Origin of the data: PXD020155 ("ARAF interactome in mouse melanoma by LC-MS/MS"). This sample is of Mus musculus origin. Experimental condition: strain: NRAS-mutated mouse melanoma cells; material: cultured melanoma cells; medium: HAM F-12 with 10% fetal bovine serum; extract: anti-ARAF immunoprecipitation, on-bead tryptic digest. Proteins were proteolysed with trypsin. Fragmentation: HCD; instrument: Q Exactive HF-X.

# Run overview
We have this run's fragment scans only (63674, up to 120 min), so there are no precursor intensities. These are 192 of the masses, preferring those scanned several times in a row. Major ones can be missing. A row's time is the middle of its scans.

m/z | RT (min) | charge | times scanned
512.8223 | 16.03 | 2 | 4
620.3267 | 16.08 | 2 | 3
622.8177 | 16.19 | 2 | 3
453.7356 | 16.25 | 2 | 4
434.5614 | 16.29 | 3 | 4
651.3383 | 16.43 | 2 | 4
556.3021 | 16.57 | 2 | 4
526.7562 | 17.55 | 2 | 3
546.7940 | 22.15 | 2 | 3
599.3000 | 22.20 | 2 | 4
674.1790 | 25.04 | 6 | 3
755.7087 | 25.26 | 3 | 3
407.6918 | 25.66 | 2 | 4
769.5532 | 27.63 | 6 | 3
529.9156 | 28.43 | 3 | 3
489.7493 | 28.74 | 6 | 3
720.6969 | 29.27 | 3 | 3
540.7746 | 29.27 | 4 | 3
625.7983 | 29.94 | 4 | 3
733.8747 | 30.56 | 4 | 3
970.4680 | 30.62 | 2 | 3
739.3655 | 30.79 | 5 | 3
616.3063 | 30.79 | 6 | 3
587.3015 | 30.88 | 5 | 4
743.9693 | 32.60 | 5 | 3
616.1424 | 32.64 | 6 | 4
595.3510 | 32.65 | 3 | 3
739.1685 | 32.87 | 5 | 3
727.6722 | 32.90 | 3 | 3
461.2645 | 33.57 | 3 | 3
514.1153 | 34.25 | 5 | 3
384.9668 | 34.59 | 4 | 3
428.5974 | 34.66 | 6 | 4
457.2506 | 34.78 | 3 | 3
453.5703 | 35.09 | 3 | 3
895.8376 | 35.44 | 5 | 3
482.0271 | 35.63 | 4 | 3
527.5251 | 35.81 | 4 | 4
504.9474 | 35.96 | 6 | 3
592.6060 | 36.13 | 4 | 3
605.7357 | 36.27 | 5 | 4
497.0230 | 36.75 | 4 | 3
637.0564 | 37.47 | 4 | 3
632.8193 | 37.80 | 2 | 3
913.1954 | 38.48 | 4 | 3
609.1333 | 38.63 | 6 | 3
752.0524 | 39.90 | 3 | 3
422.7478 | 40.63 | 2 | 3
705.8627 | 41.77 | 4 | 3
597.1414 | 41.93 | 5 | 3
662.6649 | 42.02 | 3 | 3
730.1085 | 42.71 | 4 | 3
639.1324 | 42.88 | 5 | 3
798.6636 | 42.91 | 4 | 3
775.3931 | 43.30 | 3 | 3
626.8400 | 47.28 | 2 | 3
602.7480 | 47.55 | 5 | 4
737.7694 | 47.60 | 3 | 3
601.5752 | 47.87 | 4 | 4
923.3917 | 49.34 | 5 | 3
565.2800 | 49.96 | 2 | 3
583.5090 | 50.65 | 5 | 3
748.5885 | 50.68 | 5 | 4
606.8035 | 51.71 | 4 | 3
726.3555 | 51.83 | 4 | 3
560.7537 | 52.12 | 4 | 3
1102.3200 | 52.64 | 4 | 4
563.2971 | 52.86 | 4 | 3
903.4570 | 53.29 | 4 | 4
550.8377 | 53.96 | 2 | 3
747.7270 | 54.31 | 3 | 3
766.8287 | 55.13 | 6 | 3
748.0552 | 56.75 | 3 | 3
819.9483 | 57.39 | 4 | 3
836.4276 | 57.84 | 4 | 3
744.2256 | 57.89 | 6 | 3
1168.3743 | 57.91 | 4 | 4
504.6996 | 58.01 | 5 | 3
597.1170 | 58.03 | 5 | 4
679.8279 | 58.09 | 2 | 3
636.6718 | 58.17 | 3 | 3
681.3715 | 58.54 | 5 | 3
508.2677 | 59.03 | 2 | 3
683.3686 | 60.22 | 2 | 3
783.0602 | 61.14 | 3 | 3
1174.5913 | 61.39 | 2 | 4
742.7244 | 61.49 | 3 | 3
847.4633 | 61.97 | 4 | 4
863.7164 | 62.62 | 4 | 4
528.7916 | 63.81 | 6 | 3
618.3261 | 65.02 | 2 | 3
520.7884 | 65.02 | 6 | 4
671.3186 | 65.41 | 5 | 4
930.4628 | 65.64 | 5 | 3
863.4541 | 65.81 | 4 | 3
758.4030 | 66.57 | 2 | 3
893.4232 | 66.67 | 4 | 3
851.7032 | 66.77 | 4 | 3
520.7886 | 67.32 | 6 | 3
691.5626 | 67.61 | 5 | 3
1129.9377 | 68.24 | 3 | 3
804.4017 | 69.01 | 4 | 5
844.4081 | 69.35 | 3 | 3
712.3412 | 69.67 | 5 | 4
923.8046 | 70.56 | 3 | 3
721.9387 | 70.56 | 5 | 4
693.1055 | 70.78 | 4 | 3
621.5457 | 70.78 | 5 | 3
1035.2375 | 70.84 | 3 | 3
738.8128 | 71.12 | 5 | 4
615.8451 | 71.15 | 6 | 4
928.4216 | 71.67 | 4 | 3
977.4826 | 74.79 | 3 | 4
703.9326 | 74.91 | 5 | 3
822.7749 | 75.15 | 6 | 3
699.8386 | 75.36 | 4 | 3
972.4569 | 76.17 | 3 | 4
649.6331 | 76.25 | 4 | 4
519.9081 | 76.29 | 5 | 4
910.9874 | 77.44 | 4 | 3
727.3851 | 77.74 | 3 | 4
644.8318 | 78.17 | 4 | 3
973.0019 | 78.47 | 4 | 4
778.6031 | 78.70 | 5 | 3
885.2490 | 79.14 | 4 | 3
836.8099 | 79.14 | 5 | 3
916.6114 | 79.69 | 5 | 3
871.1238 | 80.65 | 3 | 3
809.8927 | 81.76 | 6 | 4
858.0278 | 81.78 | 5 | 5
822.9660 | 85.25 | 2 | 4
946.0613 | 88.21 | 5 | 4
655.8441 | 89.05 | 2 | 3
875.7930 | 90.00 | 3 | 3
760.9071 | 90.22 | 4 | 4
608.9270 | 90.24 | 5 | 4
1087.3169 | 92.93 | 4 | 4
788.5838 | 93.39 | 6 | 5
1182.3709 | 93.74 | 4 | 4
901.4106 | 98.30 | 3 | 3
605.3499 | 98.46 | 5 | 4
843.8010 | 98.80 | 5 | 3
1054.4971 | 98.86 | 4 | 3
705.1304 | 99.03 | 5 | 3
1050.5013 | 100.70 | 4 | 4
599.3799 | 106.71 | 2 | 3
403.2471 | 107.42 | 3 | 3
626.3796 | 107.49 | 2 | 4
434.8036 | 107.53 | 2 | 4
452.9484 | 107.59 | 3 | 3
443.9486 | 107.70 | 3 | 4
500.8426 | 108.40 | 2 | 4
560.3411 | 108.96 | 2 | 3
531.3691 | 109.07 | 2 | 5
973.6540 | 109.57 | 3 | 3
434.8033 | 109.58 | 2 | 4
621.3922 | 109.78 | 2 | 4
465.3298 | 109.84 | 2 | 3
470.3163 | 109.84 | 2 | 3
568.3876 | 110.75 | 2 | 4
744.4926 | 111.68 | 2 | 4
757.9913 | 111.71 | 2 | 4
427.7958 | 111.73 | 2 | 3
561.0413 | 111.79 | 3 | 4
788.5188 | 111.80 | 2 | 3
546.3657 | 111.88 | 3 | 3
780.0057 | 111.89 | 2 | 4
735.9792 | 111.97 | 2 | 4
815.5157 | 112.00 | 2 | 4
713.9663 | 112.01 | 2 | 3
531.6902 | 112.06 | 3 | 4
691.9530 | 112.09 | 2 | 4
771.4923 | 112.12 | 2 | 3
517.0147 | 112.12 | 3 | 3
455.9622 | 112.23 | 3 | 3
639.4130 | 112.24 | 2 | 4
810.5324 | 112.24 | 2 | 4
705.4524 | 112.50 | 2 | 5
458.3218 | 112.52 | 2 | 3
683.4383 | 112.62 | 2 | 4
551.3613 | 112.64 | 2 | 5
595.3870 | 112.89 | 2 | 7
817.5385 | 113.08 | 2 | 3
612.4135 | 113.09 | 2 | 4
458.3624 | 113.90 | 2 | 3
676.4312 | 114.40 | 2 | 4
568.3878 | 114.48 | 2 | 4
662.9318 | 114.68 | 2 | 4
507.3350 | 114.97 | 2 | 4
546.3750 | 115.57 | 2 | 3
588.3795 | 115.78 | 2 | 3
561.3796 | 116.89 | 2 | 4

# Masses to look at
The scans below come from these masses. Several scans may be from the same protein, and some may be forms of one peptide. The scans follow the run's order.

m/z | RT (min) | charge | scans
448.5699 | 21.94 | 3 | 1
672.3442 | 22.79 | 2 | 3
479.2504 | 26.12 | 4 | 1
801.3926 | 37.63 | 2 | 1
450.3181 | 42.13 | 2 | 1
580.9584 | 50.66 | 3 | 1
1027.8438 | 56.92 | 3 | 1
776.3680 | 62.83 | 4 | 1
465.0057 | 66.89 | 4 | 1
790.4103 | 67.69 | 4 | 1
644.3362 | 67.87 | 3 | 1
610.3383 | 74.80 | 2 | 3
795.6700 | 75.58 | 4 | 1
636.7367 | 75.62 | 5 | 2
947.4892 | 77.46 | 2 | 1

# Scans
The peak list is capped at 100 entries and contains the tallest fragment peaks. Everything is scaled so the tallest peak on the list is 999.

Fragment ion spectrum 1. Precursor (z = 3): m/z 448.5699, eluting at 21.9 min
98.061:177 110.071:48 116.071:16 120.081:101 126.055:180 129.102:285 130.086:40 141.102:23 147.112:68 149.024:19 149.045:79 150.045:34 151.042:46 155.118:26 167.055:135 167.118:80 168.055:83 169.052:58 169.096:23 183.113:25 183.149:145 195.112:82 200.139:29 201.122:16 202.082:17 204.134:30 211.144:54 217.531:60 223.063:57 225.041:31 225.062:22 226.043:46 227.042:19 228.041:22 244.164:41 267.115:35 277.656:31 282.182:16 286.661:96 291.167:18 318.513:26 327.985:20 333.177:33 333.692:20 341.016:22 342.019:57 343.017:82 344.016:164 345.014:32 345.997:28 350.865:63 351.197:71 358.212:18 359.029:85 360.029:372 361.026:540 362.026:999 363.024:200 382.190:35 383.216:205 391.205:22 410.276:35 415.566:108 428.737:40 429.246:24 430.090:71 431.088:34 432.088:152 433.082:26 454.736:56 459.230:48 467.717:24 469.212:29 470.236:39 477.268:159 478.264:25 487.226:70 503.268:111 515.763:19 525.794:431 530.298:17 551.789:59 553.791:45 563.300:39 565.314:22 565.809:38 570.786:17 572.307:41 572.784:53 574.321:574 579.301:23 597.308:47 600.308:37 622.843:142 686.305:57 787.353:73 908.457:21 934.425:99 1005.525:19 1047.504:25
Peptide: KAPIFTSEHGEK
P(correct): 0.90
Protein: Cytoplasmic protein NCK2 (Nck2, O55033)
Marked peaks: imm H (110.07); imm F (120.08); y_1-H2O (129.10); y_1-NH3 (130.09); y_1 (147.11); b_2-NH3 (183.11); b_2 (200.14); y_3 (333.18); y_10+++ (382.19); b_4 (410.28); y_8++ (467.72); y_4 (470.24); y_10++ (572.78); y_6 (686.31); y_7 (787.35); y_8 (934.43); y_9 (1047.50)

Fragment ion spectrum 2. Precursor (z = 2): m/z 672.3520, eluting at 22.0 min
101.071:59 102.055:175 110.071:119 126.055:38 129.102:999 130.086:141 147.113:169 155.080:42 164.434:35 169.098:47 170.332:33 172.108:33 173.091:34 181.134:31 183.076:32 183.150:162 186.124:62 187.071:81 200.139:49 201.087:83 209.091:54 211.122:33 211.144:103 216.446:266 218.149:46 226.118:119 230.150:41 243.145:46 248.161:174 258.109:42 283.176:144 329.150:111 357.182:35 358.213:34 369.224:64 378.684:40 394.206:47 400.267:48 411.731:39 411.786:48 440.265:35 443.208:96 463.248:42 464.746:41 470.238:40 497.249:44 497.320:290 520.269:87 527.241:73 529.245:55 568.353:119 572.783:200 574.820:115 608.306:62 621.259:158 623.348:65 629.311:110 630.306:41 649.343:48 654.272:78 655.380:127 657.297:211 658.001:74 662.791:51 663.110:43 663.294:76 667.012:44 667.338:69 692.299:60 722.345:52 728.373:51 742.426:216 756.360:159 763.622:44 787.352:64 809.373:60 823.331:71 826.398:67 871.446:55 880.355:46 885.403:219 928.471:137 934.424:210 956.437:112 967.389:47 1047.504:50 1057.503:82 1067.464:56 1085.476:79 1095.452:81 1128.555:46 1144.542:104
The same neutral mass as scan 1, in a different charge state and at about the same time. Recurring here: that scan's b_2, y_1, y_4, y_7, y_8, y_9 and y_10++.
Peptide: KAPIFTSEHGEK
P(correct): 0.90
Protein: Cytoplasmic protein NCK2 (Nck2, O55033)
Marked peaks: imm E (102.06); imm H (110.07); y_1-H2O (129.10); y_1-NH3 (130.09); y_1 (147.11); b_2 (200.14); y_4 (470.24); y_10++ (572.78); y_11++ (608.31); y_7 (787.35); y_8 (934.42); y_9 (1047.50); y_10 (1144.54)

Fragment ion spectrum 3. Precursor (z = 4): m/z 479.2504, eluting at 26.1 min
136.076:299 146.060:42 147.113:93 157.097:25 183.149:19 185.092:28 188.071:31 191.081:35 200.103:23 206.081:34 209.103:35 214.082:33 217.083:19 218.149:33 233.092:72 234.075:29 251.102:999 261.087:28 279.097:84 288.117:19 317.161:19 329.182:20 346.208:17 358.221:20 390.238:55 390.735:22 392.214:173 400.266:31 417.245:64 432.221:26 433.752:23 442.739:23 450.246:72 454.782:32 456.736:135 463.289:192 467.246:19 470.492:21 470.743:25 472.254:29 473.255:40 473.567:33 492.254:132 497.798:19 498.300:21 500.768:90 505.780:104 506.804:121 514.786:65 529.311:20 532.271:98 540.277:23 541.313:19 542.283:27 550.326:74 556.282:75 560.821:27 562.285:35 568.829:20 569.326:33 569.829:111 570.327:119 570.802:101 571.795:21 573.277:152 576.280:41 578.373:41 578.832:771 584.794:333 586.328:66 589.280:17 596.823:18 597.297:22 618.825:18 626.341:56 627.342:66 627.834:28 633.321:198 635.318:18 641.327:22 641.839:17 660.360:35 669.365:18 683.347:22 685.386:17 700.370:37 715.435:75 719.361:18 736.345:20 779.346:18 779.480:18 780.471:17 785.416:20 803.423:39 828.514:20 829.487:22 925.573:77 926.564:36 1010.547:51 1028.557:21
Peptide: RRQVQDEAQGLTDAQAK
P(correct): 0.99
Protein: MCG1035416 (mCG_1035416, A0ABJ3HKR0)
Marked peaks: y_1 (147.11); y_2 (218.15); int TDA (288.12); y_6++ (317.16); y_3-NH3 (329.18); y_3 (346.21); b_6++ (392.21); y_4 (417.25); b_7++ (456.74); b_8++ (492.25); y_5 (532.27); b_9++ (556.28); b_10-NH3++ (576.28); b_10++ (584.79); y_6 (633.32); b_12-NH3++ (683.35); y_8-H2O (785.42); y_8 (803.42)

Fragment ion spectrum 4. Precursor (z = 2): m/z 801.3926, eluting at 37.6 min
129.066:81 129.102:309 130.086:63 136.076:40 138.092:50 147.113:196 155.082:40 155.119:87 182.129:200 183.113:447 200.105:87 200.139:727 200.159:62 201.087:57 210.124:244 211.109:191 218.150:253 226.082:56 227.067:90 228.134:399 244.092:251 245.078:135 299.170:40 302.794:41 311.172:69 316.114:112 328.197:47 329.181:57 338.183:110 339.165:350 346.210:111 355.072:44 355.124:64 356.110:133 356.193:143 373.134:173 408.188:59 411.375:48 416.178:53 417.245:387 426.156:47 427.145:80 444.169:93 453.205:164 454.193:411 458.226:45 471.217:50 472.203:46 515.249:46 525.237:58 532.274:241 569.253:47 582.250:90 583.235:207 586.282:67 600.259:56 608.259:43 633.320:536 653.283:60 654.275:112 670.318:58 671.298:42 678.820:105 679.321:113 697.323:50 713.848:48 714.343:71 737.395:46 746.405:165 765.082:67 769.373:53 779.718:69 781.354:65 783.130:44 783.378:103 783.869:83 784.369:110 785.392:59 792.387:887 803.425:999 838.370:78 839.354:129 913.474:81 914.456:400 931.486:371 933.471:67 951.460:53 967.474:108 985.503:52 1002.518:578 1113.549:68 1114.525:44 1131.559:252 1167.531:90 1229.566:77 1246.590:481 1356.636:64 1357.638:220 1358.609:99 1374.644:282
Against scan 3, this peptide measures about 312.20 Da lighter. The peaks in common include that scan's y_1, y_2, y_3, y_4, y_5, y_6 and y_8.
Peptide: QVQDEAQGLTDAQAK
P(correct): 0.99
Protein: MCG1035416 (mCG_1035416, A0ABJ3HKR0)
Marked peaks: y_1-H2O (129.10); y_1-NH3 (130.09); y_1 (147.11); int AQ (200.11); a_2 (200.14); int EA (201.09); b_2-H2O (210.12); b_2-NH3 (211.11); y_2 (218.15); int DE-H2O (227.07); b_2 (228.13); int QD (244.09); int DE (245.08); int QGL (299.17); int DEA (316.11); a_3 (328.20); y_3-NH3 (329.18); b_3-H2O (338.18); b_3-NH3 (339.17); y_3 (346.21); int QDE-H2O (355.12); b_3 (356.19); int QDE (373.13); int TDAQ (416.18); y_4 (417.25); int QDEA (444.17); b_4-H2O (453.21); b_4-NH3 (454.19); b_4 (471.22); int VQDE (472.20); y_5-NH3 (515.25); y_5 (532.27); b_5-H2O (582.25); b_5-NH3 (583.24); b_5 (600.26); y_6 (633.32); b_6-H2O (653.28); b_6-NH3 (654.28); b_6 (671.30); y_13-H2O++ (678.82); y_13-NH3++ (679.32); y_7 (746.41); b_7-H2O (781.35); parent-H2O++ (792.39); y_8 (803.43); b_8-H2O (838.37); b_8-NH3 (839.35); y_9-H2O (913.47); y_9-NH3 (914.46); y_9 (931.49); b_9-H2O (951.46); y_10-NH3 (985.50); y_10 (1002.52); y_11-H2O (1113.55); y_11-NH3 (1114.53); y_11 (1131.56); b_11-H2O (1167.53); y_12-NH3 (1229.57); y_12 (1246.59); y_13-H2O (1356.64); y_13-NH3 (1357.64); y_13 (1374.64)

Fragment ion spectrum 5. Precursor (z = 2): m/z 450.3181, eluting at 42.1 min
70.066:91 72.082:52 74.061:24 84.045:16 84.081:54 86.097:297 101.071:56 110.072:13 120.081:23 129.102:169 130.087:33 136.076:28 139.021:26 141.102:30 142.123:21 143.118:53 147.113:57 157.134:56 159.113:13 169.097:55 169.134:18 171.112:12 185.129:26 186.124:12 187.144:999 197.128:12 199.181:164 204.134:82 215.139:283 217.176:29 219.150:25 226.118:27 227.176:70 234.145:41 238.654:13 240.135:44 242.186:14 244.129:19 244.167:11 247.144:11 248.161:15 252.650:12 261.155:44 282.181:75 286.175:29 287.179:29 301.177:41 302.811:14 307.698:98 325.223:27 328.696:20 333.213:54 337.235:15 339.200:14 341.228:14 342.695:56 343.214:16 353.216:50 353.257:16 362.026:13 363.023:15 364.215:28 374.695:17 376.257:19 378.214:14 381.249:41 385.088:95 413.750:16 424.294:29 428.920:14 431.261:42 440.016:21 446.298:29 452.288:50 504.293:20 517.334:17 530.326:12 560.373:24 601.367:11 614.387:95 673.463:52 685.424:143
Peptide: LLLAIKTK
P(correct): 0.99
Protein: E3 ubiquitin-protein ligase UBR5 (Ubr5, Q80TP3)
Marked peaks: imm T (74.06); imm K-NH3 (84.08); imm L/I (86.10); y_1-H2O (129.10); y_1-NH3 (130.09); y_1 (147.11); a_2 (199.18); b_2 (227.18); y_2 (248.16); y_6++ (337.24); y_3 (376.26); y_5 (560.37); y_6 (673.46)
Looks chimeric with: TIAPALVSK (2+, m/z 450.28): b_2 (215.14); y_2 (234.15); b_3 (286.18); y_3 (333.21); y_4 (446.30); y_5 (517.33); y_6 (614.39); y_7 (685.42)

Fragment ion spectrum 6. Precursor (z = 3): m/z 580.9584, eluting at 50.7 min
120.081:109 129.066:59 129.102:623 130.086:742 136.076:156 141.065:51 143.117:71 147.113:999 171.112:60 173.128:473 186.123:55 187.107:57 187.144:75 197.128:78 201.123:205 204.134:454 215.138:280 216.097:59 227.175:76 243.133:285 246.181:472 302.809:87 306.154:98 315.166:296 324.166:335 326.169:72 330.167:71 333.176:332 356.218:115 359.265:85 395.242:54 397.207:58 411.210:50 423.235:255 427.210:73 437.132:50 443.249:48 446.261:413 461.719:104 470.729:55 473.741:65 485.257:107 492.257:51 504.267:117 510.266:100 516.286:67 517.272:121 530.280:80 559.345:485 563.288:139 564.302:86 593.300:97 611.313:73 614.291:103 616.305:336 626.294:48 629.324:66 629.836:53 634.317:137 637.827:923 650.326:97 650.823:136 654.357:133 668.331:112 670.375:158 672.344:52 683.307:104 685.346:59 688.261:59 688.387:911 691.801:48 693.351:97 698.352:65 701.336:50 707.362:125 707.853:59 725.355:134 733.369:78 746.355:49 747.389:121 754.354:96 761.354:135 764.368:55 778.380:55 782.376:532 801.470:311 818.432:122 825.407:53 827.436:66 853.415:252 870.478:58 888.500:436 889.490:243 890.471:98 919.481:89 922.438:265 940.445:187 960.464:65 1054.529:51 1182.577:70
Peptide: AGAEREFKGLGDC[Trioxidation]LVK
P(correct): 0.90
Protein: ADP/ATP translocase 2 (Slc25a5, P51881)
Marked peaks: imm F (120.08); b_2 (129.07); y_1-H2O (129.10); y_1-NH3 (130.09); y_1 (147.11); y_2 (246.18); y_3 (359.27); int LGDC[Trioxidation] (437.13); b_9++ (473.74); b_10++ (530.28); b_6 (614.29); b_12++ (616.31); b_13++ (691.80); y_12-NH3++ (698.35); b_7 (761.35)

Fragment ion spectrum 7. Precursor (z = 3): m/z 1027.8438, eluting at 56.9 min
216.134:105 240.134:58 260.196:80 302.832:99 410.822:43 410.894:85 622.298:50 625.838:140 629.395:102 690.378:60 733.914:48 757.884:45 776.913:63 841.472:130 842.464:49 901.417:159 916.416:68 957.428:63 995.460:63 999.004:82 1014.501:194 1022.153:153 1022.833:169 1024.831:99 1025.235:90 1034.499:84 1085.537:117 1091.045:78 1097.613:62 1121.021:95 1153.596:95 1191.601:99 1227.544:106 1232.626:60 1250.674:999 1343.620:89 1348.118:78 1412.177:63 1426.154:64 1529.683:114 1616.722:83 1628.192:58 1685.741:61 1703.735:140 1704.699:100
Peptide: KEGEEQSLLAEEADSSKPGPSAPDVAAQLK
P(correct): 0.90
Protein: E3 ubiquitin-protein ligase UBR5 (Ubr5, Q80TP3)
Marked peaks: int SK (216.13); b_2-H2O (240.13); y_2 (260.20); y_13++ (625.84); y_6 (629.40); y_16++ (776.91); y_8 (841.47); b_8 (901.42); b_17++ (916.42); y_20++ (999.00); b_9 (1014.50); parent-NH3+++ (1022.15); y_21++ (1034.50); b_10 (1085.54); y_22++ (1091.05); b_22++ (1121.02); y_12 (1153.60); y_13 (1250.67); b_12 (1343.62); b_14 (1529.68); b_15 (1616.72); b_16-H2O (1685.74); b_16 (1703.74)

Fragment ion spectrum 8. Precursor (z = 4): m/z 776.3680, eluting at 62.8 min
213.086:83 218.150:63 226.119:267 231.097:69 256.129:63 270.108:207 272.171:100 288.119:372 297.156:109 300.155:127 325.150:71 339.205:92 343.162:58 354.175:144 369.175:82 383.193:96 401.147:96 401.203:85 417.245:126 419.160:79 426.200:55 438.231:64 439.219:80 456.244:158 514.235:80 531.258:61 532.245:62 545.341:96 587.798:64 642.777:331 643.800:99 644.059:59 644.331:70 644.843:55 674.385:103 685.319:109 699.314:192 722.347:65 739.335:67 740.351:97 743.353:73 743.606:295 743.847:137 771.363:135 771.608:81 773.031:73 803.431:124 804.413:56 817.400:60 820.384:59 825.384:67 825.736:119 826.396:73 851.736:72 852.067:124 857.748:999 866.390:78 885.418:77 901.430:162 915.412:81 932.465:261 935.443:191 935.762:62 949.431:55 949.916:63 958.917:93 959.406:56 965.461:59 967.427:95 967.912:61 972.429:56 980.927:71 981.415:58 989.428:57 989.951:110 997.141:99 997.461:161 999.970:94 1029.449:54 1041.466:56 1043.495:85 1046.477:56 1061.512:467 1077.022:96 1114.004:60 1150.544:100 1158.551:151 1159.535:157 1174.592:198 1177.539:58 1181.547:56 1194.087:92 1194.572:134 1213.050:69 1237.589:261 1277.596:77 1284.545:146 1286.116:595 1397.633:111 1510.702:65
Peptide: IGETMPSAYSSRYEQDLIEEEEKAQAK
P(correct): 0.99
Protein: MCG1035416 (mCG_1035416, A0ABJ3HKR0)
Marked peaks: int ET-H2O (213.09); y_2 (218.15); int ET (231.10); int PSA (256.13); int GET-H2O (270.11); int GET (288.12); b_3 (300.16); b_4-H2O (383.19); b_4 (401.20); y_4 (417.25); int GETM (419.16); b_5-H2O (514.24); y_9++ (531.26); b_5 (532.25); y_5 (545.34); y_10++ (587.80); y_6 (674.39); y_7 (803.43); y_21+++ (825.38); y_22+++ (857.75); y_23+++ (901.43); y_8 (932.47); y_26+++ (997.14); y_9-H2O (1043.50); y_9 (1061.51); y_18++ (1077.02); y_19++ (1158.55); y_10 (1174.59); y_20++ (1194.09); y_21++ (1237.59); y_22-NH3++ (1277.60); y_22++ (1286.12)

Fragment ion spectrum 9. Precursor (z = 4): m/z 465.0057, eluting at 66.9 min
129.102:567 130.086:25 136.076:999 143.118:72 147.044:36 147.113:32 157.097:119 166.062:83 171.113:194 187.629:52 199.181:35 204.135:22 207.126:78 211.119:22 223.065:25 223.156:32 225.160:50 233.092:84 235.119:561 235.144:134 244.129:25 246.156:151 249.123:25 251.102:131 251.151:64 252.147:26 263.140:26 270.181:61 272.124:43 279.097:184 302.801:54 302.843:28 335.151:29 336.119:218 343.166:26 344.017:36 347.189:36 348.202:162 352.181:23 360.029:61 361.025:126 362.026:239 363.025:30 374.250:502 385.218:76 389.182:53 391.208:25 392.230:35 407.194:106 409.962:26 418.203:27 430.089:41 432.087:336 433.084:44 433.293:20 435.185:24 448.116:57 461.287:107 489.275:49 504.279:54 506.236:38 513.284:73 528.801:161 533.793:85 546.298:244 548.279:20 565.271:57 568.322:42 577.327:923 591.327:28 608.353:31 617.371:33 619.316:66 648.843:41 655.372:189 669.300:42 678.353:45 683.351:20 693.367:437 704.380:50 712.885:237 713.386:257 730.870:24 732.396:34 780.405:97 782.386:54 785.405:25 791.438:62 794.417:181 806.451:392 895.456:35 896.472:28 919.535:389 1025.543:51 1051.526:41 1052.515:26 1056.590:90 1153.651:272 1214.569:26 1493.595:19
Peptide: LGVYDGVPHLIFGDARK
P(correct): 0.99
Protein: MCG1035416 (mCG_1035416, A0ABJ3HKR0)
Marked peaks: y_1-H2O (129.10); y_1-NH3 (130.09); imm Y (136.08); a_2 (143.12); y_1 (147.11); int GV (157.10); b_2 (171.11); y_3++ (187.63); int HL-CO (223.16); int PH (235.12); int VY-CO (235.14); int YD-CO (251.10); int HL (251.15); int VY (263.14); b_3 (270.18); int DGV (272.12); int YD (279.10); int YDG (336.12); y_6++ (347.19); int PHL (348.20); y_3 (374.25); y_10+++ (385.22); int GVPH (391.21); int GVYD (435.19); int PHLI (461.29); y_4 (489.28); y_9++ (528.80); y_5 (546.30); y_10-H2O++ (568.32); y_10++ (577.33); int PHLIF (608.35); y_12++ (655.37); y_6 (693.37); y_13++ (712.89); y_13++ isotope (713.39); y_14-H2O++ (785.41); y_14++ (794.42); y_7 (806.45); y_8 (919.54); y_9 (1056.59); y_10 (1153.65)

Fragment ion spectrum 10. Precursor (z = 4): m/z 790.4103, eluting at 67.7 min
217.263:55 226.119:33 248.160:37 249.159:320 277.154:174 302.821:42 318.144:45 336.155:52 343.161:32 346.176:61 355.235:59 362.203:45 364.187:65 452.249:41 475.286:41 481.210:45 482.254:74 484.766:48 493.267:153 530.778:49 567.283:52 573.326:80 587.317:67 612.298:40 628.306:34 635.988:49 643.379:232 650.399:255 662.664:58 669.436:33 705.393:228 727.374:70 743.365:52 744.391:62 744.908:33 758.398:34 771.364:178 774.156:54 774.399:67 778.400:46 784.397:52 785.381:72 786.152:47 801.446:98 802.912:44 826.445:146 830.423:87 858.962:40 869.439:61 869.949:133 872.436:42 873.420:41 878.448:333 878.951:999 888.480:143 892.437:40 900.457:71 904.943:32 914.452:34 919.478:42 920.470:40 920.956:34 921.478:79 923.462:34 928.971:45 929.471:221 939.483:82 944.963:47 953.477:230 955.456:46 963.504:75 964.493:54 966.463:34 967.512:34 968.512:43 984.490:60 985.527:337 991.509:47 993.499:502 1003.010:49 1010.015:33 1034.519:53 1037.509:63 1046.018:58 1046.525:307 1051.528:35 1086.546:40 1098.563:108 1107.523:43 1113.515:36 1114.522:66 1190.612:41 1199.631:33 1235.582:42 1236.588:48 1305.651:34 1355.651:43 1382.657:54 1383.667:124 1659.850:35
Peptide: [Acetyl]-TSIHFVVHPLPGTEDQLNDRLREVSEK
P(correct): 0.90
Protein: E3 ubiquitin-protein ligase UBR5 (Ubr5, Q80TP3)
Marked peaks: b_6++ (364.19); b_8++ (482.25); b_9++ (530.78); b_10++ (587.32); b_5 (628.31); y_17+++ (662.66); b_6 (727.37); y_20+++ (778.40); parent-NH3++++ (786.15); b_7 (826.45); b_16-NH3++ (892.44); y_16++ (944.96); b_8 (963.50); y_17-H2O++ (984.49); y_17++ (993.50); y_19++ (1098.56)

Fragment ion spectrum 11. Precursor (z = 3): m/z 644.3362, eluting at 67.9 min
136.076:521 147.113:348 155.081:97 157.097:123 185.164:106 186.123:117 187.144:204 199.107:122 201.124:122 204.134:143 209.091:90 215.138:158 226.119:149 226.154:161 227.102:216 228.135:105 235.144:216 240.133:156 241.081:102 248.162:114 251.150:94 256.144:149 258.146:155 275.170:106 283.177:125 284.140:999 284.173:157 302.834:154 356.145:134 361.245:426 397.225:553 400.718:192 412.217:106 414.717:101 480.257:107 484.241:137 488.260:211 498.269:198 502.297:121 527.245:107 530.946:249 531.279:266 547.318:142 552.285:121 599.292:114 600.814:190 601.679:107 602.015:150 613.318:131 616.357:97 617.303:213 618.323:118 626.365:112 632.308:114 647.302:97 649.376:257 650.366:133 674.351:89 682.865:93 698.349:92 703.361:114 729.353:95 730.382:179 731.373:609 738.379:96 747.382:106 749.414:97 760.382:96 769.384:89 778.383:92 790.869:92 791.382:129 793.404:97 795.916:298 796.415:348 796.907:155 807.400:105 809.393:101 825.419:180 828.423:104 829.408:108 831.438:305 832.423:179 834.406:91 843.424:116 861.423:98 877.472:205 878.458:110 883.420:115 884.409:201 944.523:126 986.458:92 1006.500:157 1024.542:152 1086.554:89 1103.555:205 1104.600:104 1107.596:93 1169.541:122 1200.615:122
Peptide: VGEPKGYPPEDIFNLAGK
P(correct): 0.99
Protein: N-acetylneuraminate-9-phosphate synthase (Nans, Q99J77)
Marked peaks: imm Y (136.08); y_1 (147.11); b_2 (157.10); y_2-H2O (186.12); y_2 (204.13); b_5++ (256.14); a_3 (258.15); y_3 (275.17); int PKG (283.18); int GEPK (412.22); b_8++ (414.72); y_5 (502.30); y_10++ (552.29); y_11++ (600.81); y_6 (649.38); b_7 (731.37); b_8 (828.42); y_8 (877.47); y_10-NH3 (1086.55); y_10 (1103.56); b_11 (1169.54); y_11 (1200.62)

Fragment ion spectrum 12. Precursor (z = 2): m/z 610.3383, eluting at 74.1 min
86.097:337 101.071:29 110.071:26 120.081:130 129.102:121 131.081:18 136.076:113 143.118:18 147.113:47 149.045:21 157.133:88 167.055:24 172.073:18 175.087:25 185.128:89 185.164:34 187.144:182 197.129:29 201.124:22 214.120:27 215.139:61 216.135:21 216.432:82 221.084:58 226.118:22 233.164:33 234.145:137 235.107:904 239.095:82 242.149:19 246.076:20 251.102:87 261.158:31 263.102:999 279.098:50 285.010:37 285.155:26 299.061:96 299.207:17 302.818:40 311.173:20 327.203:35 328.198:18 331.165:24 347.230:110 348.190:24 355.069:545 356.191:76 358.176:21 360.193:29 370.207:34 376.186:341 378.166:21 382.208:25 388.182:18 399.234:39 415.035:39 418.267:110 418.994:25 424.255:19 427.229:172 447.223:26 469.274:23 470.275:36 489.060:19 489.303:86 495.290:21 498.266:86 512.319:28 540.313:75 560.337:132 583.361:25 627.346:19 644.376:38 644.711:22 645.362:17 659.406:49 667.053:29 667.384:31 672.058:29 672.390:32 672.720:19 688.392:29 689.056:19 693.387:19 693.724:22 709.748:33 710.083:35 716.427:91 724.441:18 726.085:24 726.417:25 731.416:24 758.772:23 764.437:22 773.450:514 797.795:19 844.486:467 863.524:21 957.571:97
Peptide: DFLAGGVAAAISK
P(correct): 0.99
Protein: ADP/ATP translocase 2 (Slc25a5, P51881)
Marked peaks: imm L/I (86.10); imm F (120.08); y_1-H2O (129.10); y_1 (147.11); int LA-CO (157.13); int LA (185.13); int IS (201.12); int GGV (214.12); y_2-H2O (216.14); int FL-CO (233.16); y_2 (234.15); a_2 (235.11); int LAG (242.15); int FL (261.16); b_2 (263.10); int AGGV (285.16); int AAAI (327.20); y_3 (347.23); a_3 (348.19); b_3-H2O (358.18); b_3 (376.19); y_4 (418.27); b_4 (447.22); y_5 (489.30); y_6 (560.34); y_7 (659.41); y_8 (716.43); y_9 (773.45); y_10 (844.49); y_11 (957.57)

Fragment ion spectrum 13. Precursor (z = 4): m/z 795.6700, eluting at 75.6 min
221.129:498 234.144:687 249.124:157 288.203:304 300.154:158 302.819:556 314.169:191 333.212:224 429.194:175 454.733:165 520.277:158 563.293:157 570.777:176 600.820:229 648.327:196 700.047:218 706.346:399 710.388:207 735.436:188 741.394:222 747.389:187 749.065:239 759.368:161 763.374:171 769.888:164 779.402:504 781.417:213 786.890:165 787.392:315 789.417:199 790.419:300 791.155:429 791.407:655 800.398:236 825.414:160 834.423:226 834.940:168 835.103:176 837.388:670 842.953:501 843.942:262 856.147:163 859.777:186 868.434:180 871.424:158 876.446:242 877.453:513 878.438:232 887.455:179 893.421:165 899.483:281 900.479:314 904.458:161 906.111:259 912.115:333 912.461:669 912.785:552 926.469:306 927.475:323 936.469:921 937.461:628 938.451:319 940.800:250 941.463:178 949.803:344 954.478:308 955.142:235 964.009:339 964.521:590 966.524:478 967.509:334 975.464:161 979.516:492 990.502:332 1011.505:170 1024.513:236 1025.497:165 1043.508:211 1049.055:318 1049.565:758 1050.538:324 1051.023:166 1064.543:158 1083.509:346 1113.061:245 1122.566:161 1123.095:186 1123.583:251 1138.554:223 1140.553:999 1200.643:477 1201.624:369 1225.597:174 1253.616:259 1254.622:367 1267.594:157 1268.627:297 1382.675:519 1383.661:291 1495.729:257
Peptide: ASYRLDMVFGIELKEVQPHGQTYALVSK
P(correct): 0.99
Protein: MCG1035416 (mCG_1035416, A0ABJ3HKR0)
Marked peaks: y_2 (234.14); int GIE (300.15); y_3 (333.21); b_10++ (570.78); y_11++ (600.82); b_6 (706.35); y_14-H2O++ (769.89); parent-H2O++++ (791.16); parent-NH3++++ (791.41); b_21+++ (800.40); y_15-NH3++ (834.42); b_7 (837.39); y_15++ (842.95); b_15-NH3++ (868.43); y_16++ (899.48); b_24+++ (912.12); b_16++ (926.47); b_8 (936.47); b_25+++ (949.80); y_17++ (964.01); y_9 (966.52); b_17++ (990.50); y_19++ (1049.06); y_19++ isotope (1049.57); b_9 (1083.51); b_10 (1140.55); y_11 (1200.64); b_11 (1253.62); b_11 isotope (1254.62); b_12 (1382.68); b_13 (1495.73)

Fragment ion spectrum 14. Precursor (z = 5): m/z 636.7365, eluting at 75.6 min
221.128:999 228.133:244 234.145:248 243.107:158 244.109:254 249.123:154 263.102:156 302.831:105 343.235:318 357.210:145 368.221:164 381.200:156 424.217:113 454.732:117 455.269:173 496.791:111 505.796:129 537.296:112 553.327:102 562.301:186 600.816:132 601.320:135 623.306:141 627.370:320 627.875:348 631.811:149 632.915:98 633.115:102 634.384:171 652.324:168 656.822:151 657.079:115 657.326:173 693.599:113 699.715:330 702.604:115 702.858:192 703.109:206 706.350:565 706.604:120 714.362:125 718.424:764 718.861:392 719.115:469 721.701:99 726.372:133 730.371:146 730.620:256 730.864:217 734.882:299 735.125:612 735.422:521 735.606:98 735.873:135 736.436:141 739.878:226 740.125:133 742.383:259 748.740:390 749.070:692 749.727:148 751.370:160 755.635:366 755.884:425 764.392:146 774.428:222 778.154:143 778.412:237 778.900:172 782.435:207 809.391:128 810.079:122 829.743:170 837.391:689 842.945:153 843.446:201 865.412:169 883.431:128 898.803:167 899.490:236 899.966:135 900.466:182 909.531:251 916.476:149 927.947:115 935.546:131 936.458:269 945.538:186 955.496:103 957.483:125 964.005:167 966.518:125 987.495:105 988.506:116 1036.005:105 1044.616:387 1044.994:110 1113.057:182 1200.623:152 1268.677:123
Same neutral mass as scan 13, in a different charge state and at about the same time. Shared peaks include that scan's b_8, y_2, y_9, y_11, y_11++, y_15++, y_16++ and y_17++.
Peptide: ASYRLDMVFGIELKEVQPHGQTYALVSK
P(correct): 0.90
Protein: MCG1035416 (mCG_1035416, A0ABJ3HKR0)
Marked peaks: y_2 (234.15); y_15+++ (562.30); y_11++ (600.82); y_11++ isotope (601.32); y_19+++ (699.72); b_6 (706.35); b_13-NH3++ (739.88); y_20+++ (748.74); y_20+++ isotope (749.07); y_14++ (778.90); a_7 (809.39); b_7 (837.39); y_15++ (842.95); y_15++ isotope (843.45); y_16++ (899.49); b_8 (936.46); y_17-NH3++ (955.50); y_17++ (964.01); y_9 (966.52); y_11 (1200.62)

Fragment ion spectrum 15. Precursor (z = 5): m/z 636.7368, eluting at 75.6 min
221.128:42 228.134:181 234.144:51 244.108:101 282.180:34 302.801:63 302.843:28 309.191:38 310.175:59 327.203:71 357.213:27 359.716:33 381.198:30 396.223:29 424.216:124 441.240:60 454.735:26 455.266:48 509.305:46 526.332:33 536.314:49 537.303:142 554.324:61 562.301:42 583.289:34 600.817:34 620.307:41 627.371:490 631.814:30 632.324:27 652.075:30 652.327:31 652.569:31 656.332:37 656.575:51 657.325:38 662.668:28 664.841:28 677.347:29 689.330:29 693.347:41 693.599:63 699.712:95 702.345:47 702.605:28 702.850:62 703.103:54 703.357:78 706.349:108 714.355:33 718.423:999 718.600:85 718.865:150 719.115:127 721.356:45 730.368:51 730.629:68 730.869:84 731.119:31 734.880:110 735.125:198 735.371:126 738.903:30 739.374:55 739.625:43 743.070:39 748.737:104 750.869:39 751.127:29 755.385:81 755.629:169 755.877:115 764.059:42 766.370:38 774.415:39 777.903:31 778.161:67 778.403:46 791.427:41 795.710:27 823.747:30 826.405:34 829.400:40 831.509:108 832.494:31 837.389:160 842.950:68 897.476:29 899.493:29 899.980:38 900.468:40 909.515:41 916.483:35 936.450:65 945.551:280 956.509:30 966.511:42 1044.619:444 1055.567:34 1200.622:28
Same precursor as scan 14 and at about the same time. Recurring here: that scan's y_9, y_11, y_11++, y_15++, y_15+++, y_16++, y_19+++ and y_20+++.
Peptide: ASYRLDMVFGIELKEVQPHGQTYALVSK
P(correct): 0.90
Protein: MCG1035416 (mCG_1035416, A0ABJ3HKR0)
Marked peaks: y_2 (234.14); y_15+++ (562.30); y_11++ (600.82); y_12-NH3++ (656.33); y_12++ (664.84); b_6-NH3 (689.33); y_19+++ (699.71); b_6 (706.35); b_13-H2O++ (739.37); y_20+++ (748.74); b_7 (837.39); y_15++ (842.95); y_16++ (899.49); b_8 (936.45); y_9 (966.51); y_11 (1200.62)

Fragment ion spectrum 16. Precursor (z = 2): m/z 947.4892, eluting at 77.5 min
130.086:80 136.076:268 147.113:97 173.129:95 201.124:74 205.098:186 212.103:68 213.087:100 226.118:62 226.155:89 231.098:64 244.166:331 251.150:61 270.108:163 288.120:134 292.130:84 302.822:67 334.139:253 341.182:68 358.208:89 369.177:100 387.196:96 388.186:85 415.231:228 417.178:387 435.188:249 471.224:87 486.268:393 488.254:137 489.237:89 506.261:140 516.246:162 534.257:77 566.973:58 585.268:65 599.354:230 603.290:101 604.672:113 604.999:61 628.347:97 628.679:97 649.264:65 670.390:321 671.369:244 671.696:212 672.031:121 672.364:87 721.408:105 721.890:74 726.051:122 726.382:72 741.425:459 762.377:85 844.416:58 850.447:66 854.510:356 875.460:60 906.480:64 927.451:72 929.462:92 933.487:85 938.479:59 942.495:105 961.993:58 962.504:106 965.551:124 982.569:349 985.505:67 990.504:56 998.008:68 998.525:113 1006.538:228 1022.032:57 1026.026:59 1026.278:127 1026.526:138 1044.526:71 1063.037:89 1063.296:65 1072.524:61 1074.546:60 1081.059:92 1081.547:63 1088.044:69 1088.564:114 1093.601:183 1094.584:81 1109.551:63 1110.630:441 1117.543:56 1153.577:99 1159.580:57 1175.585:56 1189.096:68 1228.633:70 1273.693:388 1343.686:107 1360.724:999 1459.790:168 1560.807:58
Peptide: FGETVSYQQLAALAGNPK
P(correct): 0.99
Protein: Methylated-DNA--protein-cysteine methyltransferase (Mgmt, P26187)
Marked peaks: y_1-NH3 (130.09); imm Y (136.08); y_1 (147.11); int TV-CO (173.13); int TV (201.12); b_2 (205.10); int NP (212.10); int ET-H2O (213.09); y_2-H2O (226.16); int ET (231.10); y_2 (244.17); int GET-H2O (270.11); int GET (288.12); int YQ (292.13); b_3 (334.14); y_3-NH3 (341.18); y_3 (358.21); y_4 (415.23); b_4-H2O (417.18); b_4 (435.19); y_5 (486.27); a_5 (506.26); b_5-H2O (516.25); b_5 (534.26); y_6 (599.35); y_7 (670.39); y_14-NH3++ (721.89); y_8 (741.43); y_9 (854.51); parent-H2O++ (938.48); y_10-NH3 (965.55); y_10 (982.57); y_11-NH3 (1093.60); y_11 (1110.63); y_12 (1273.69); y_13-NH3 (1343.69); y_13 (1360.72); y_14 (1459.79)

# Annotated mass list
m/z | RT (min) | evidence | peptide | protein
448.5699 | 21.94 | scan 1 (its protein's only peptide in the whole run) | KAPIFTSEHGEK | Nck2 (rests on one peptide)
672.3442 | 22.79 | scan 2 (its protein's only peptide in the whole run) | KAPIFTSEHGEK | Nck2 (rests on one peptide)
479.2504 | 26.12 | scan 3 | RRQVQDEAQGLTDAQAK | MCG1035416 (A0ABJ3HKR0)
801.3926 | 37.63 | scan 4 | QVQDEAQGLTDAQAK | MCG1035416 (A0ABJ3HKR0)
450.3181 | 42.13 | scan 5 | LLLAIKTK | Ubr5
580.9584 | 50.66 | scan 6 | AGAEREFKGLGDC[Trioxidation]LVK | Slc25a5
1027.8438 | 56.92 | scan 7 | KEGEEQSLLAEEADSSKPGPSAPDVAAQLK | Ubr5
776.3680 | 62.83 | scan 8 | IGETMPSAYSSRYEQDLIEEEEKAQAK | MCG1035416 (A0ABJ3HKR0)
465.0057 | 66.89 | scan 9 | LGVYDGVPHLIFGDARK | MCG1035416 (A0ABJ3HKR0)
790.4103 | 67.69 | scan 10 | [Acetyl]-TSIHFVVHPLPGTEDQLNDRLREVSEK | Ubr5
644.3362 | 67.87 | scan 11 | VGEPKGYPPEDIFNLAGK | Nans
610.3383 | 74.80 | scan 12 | DFLAGGVAAAISK | Slc25a5
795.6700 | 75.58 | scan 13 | ASYRLDMVFGIELKEVQPHGQTYALVSK | MCG1035416 (A0ABJ3HKR0)
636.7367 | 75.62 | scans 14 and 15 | ASYRLDMVFGIELKEVQPHGQTYALVSK | MCG1035416 (A0ABJ3HKR0)
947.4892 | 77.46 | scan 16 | FGETVSYQQLAALAGNPK | Mgmt

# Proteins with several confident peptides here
- Scans 3, 4, 8, 9, 13, 14 and 15: 5 peptides of MCG1035416 (mCG_1035416, A0ABJ3HKR0). These scans cover residues 15-31, 151-178, 225-241 and 290-316 of its 340 residues.
- Scans 5, 7 and 10: 3 peptides of E3 ubiquitin-protein ligase UBR5 (Ubr5, Q80TP3). These scans cover residues 2-28, 2114-2143 and 2780-2787 of its 2792 residues.
- Scans 6 and 12: 2 peptides of ADP/ATP translocase 2 (Slc25a5, P51881). These scans cover residues 11-23 and 148-163 of its 298 residues.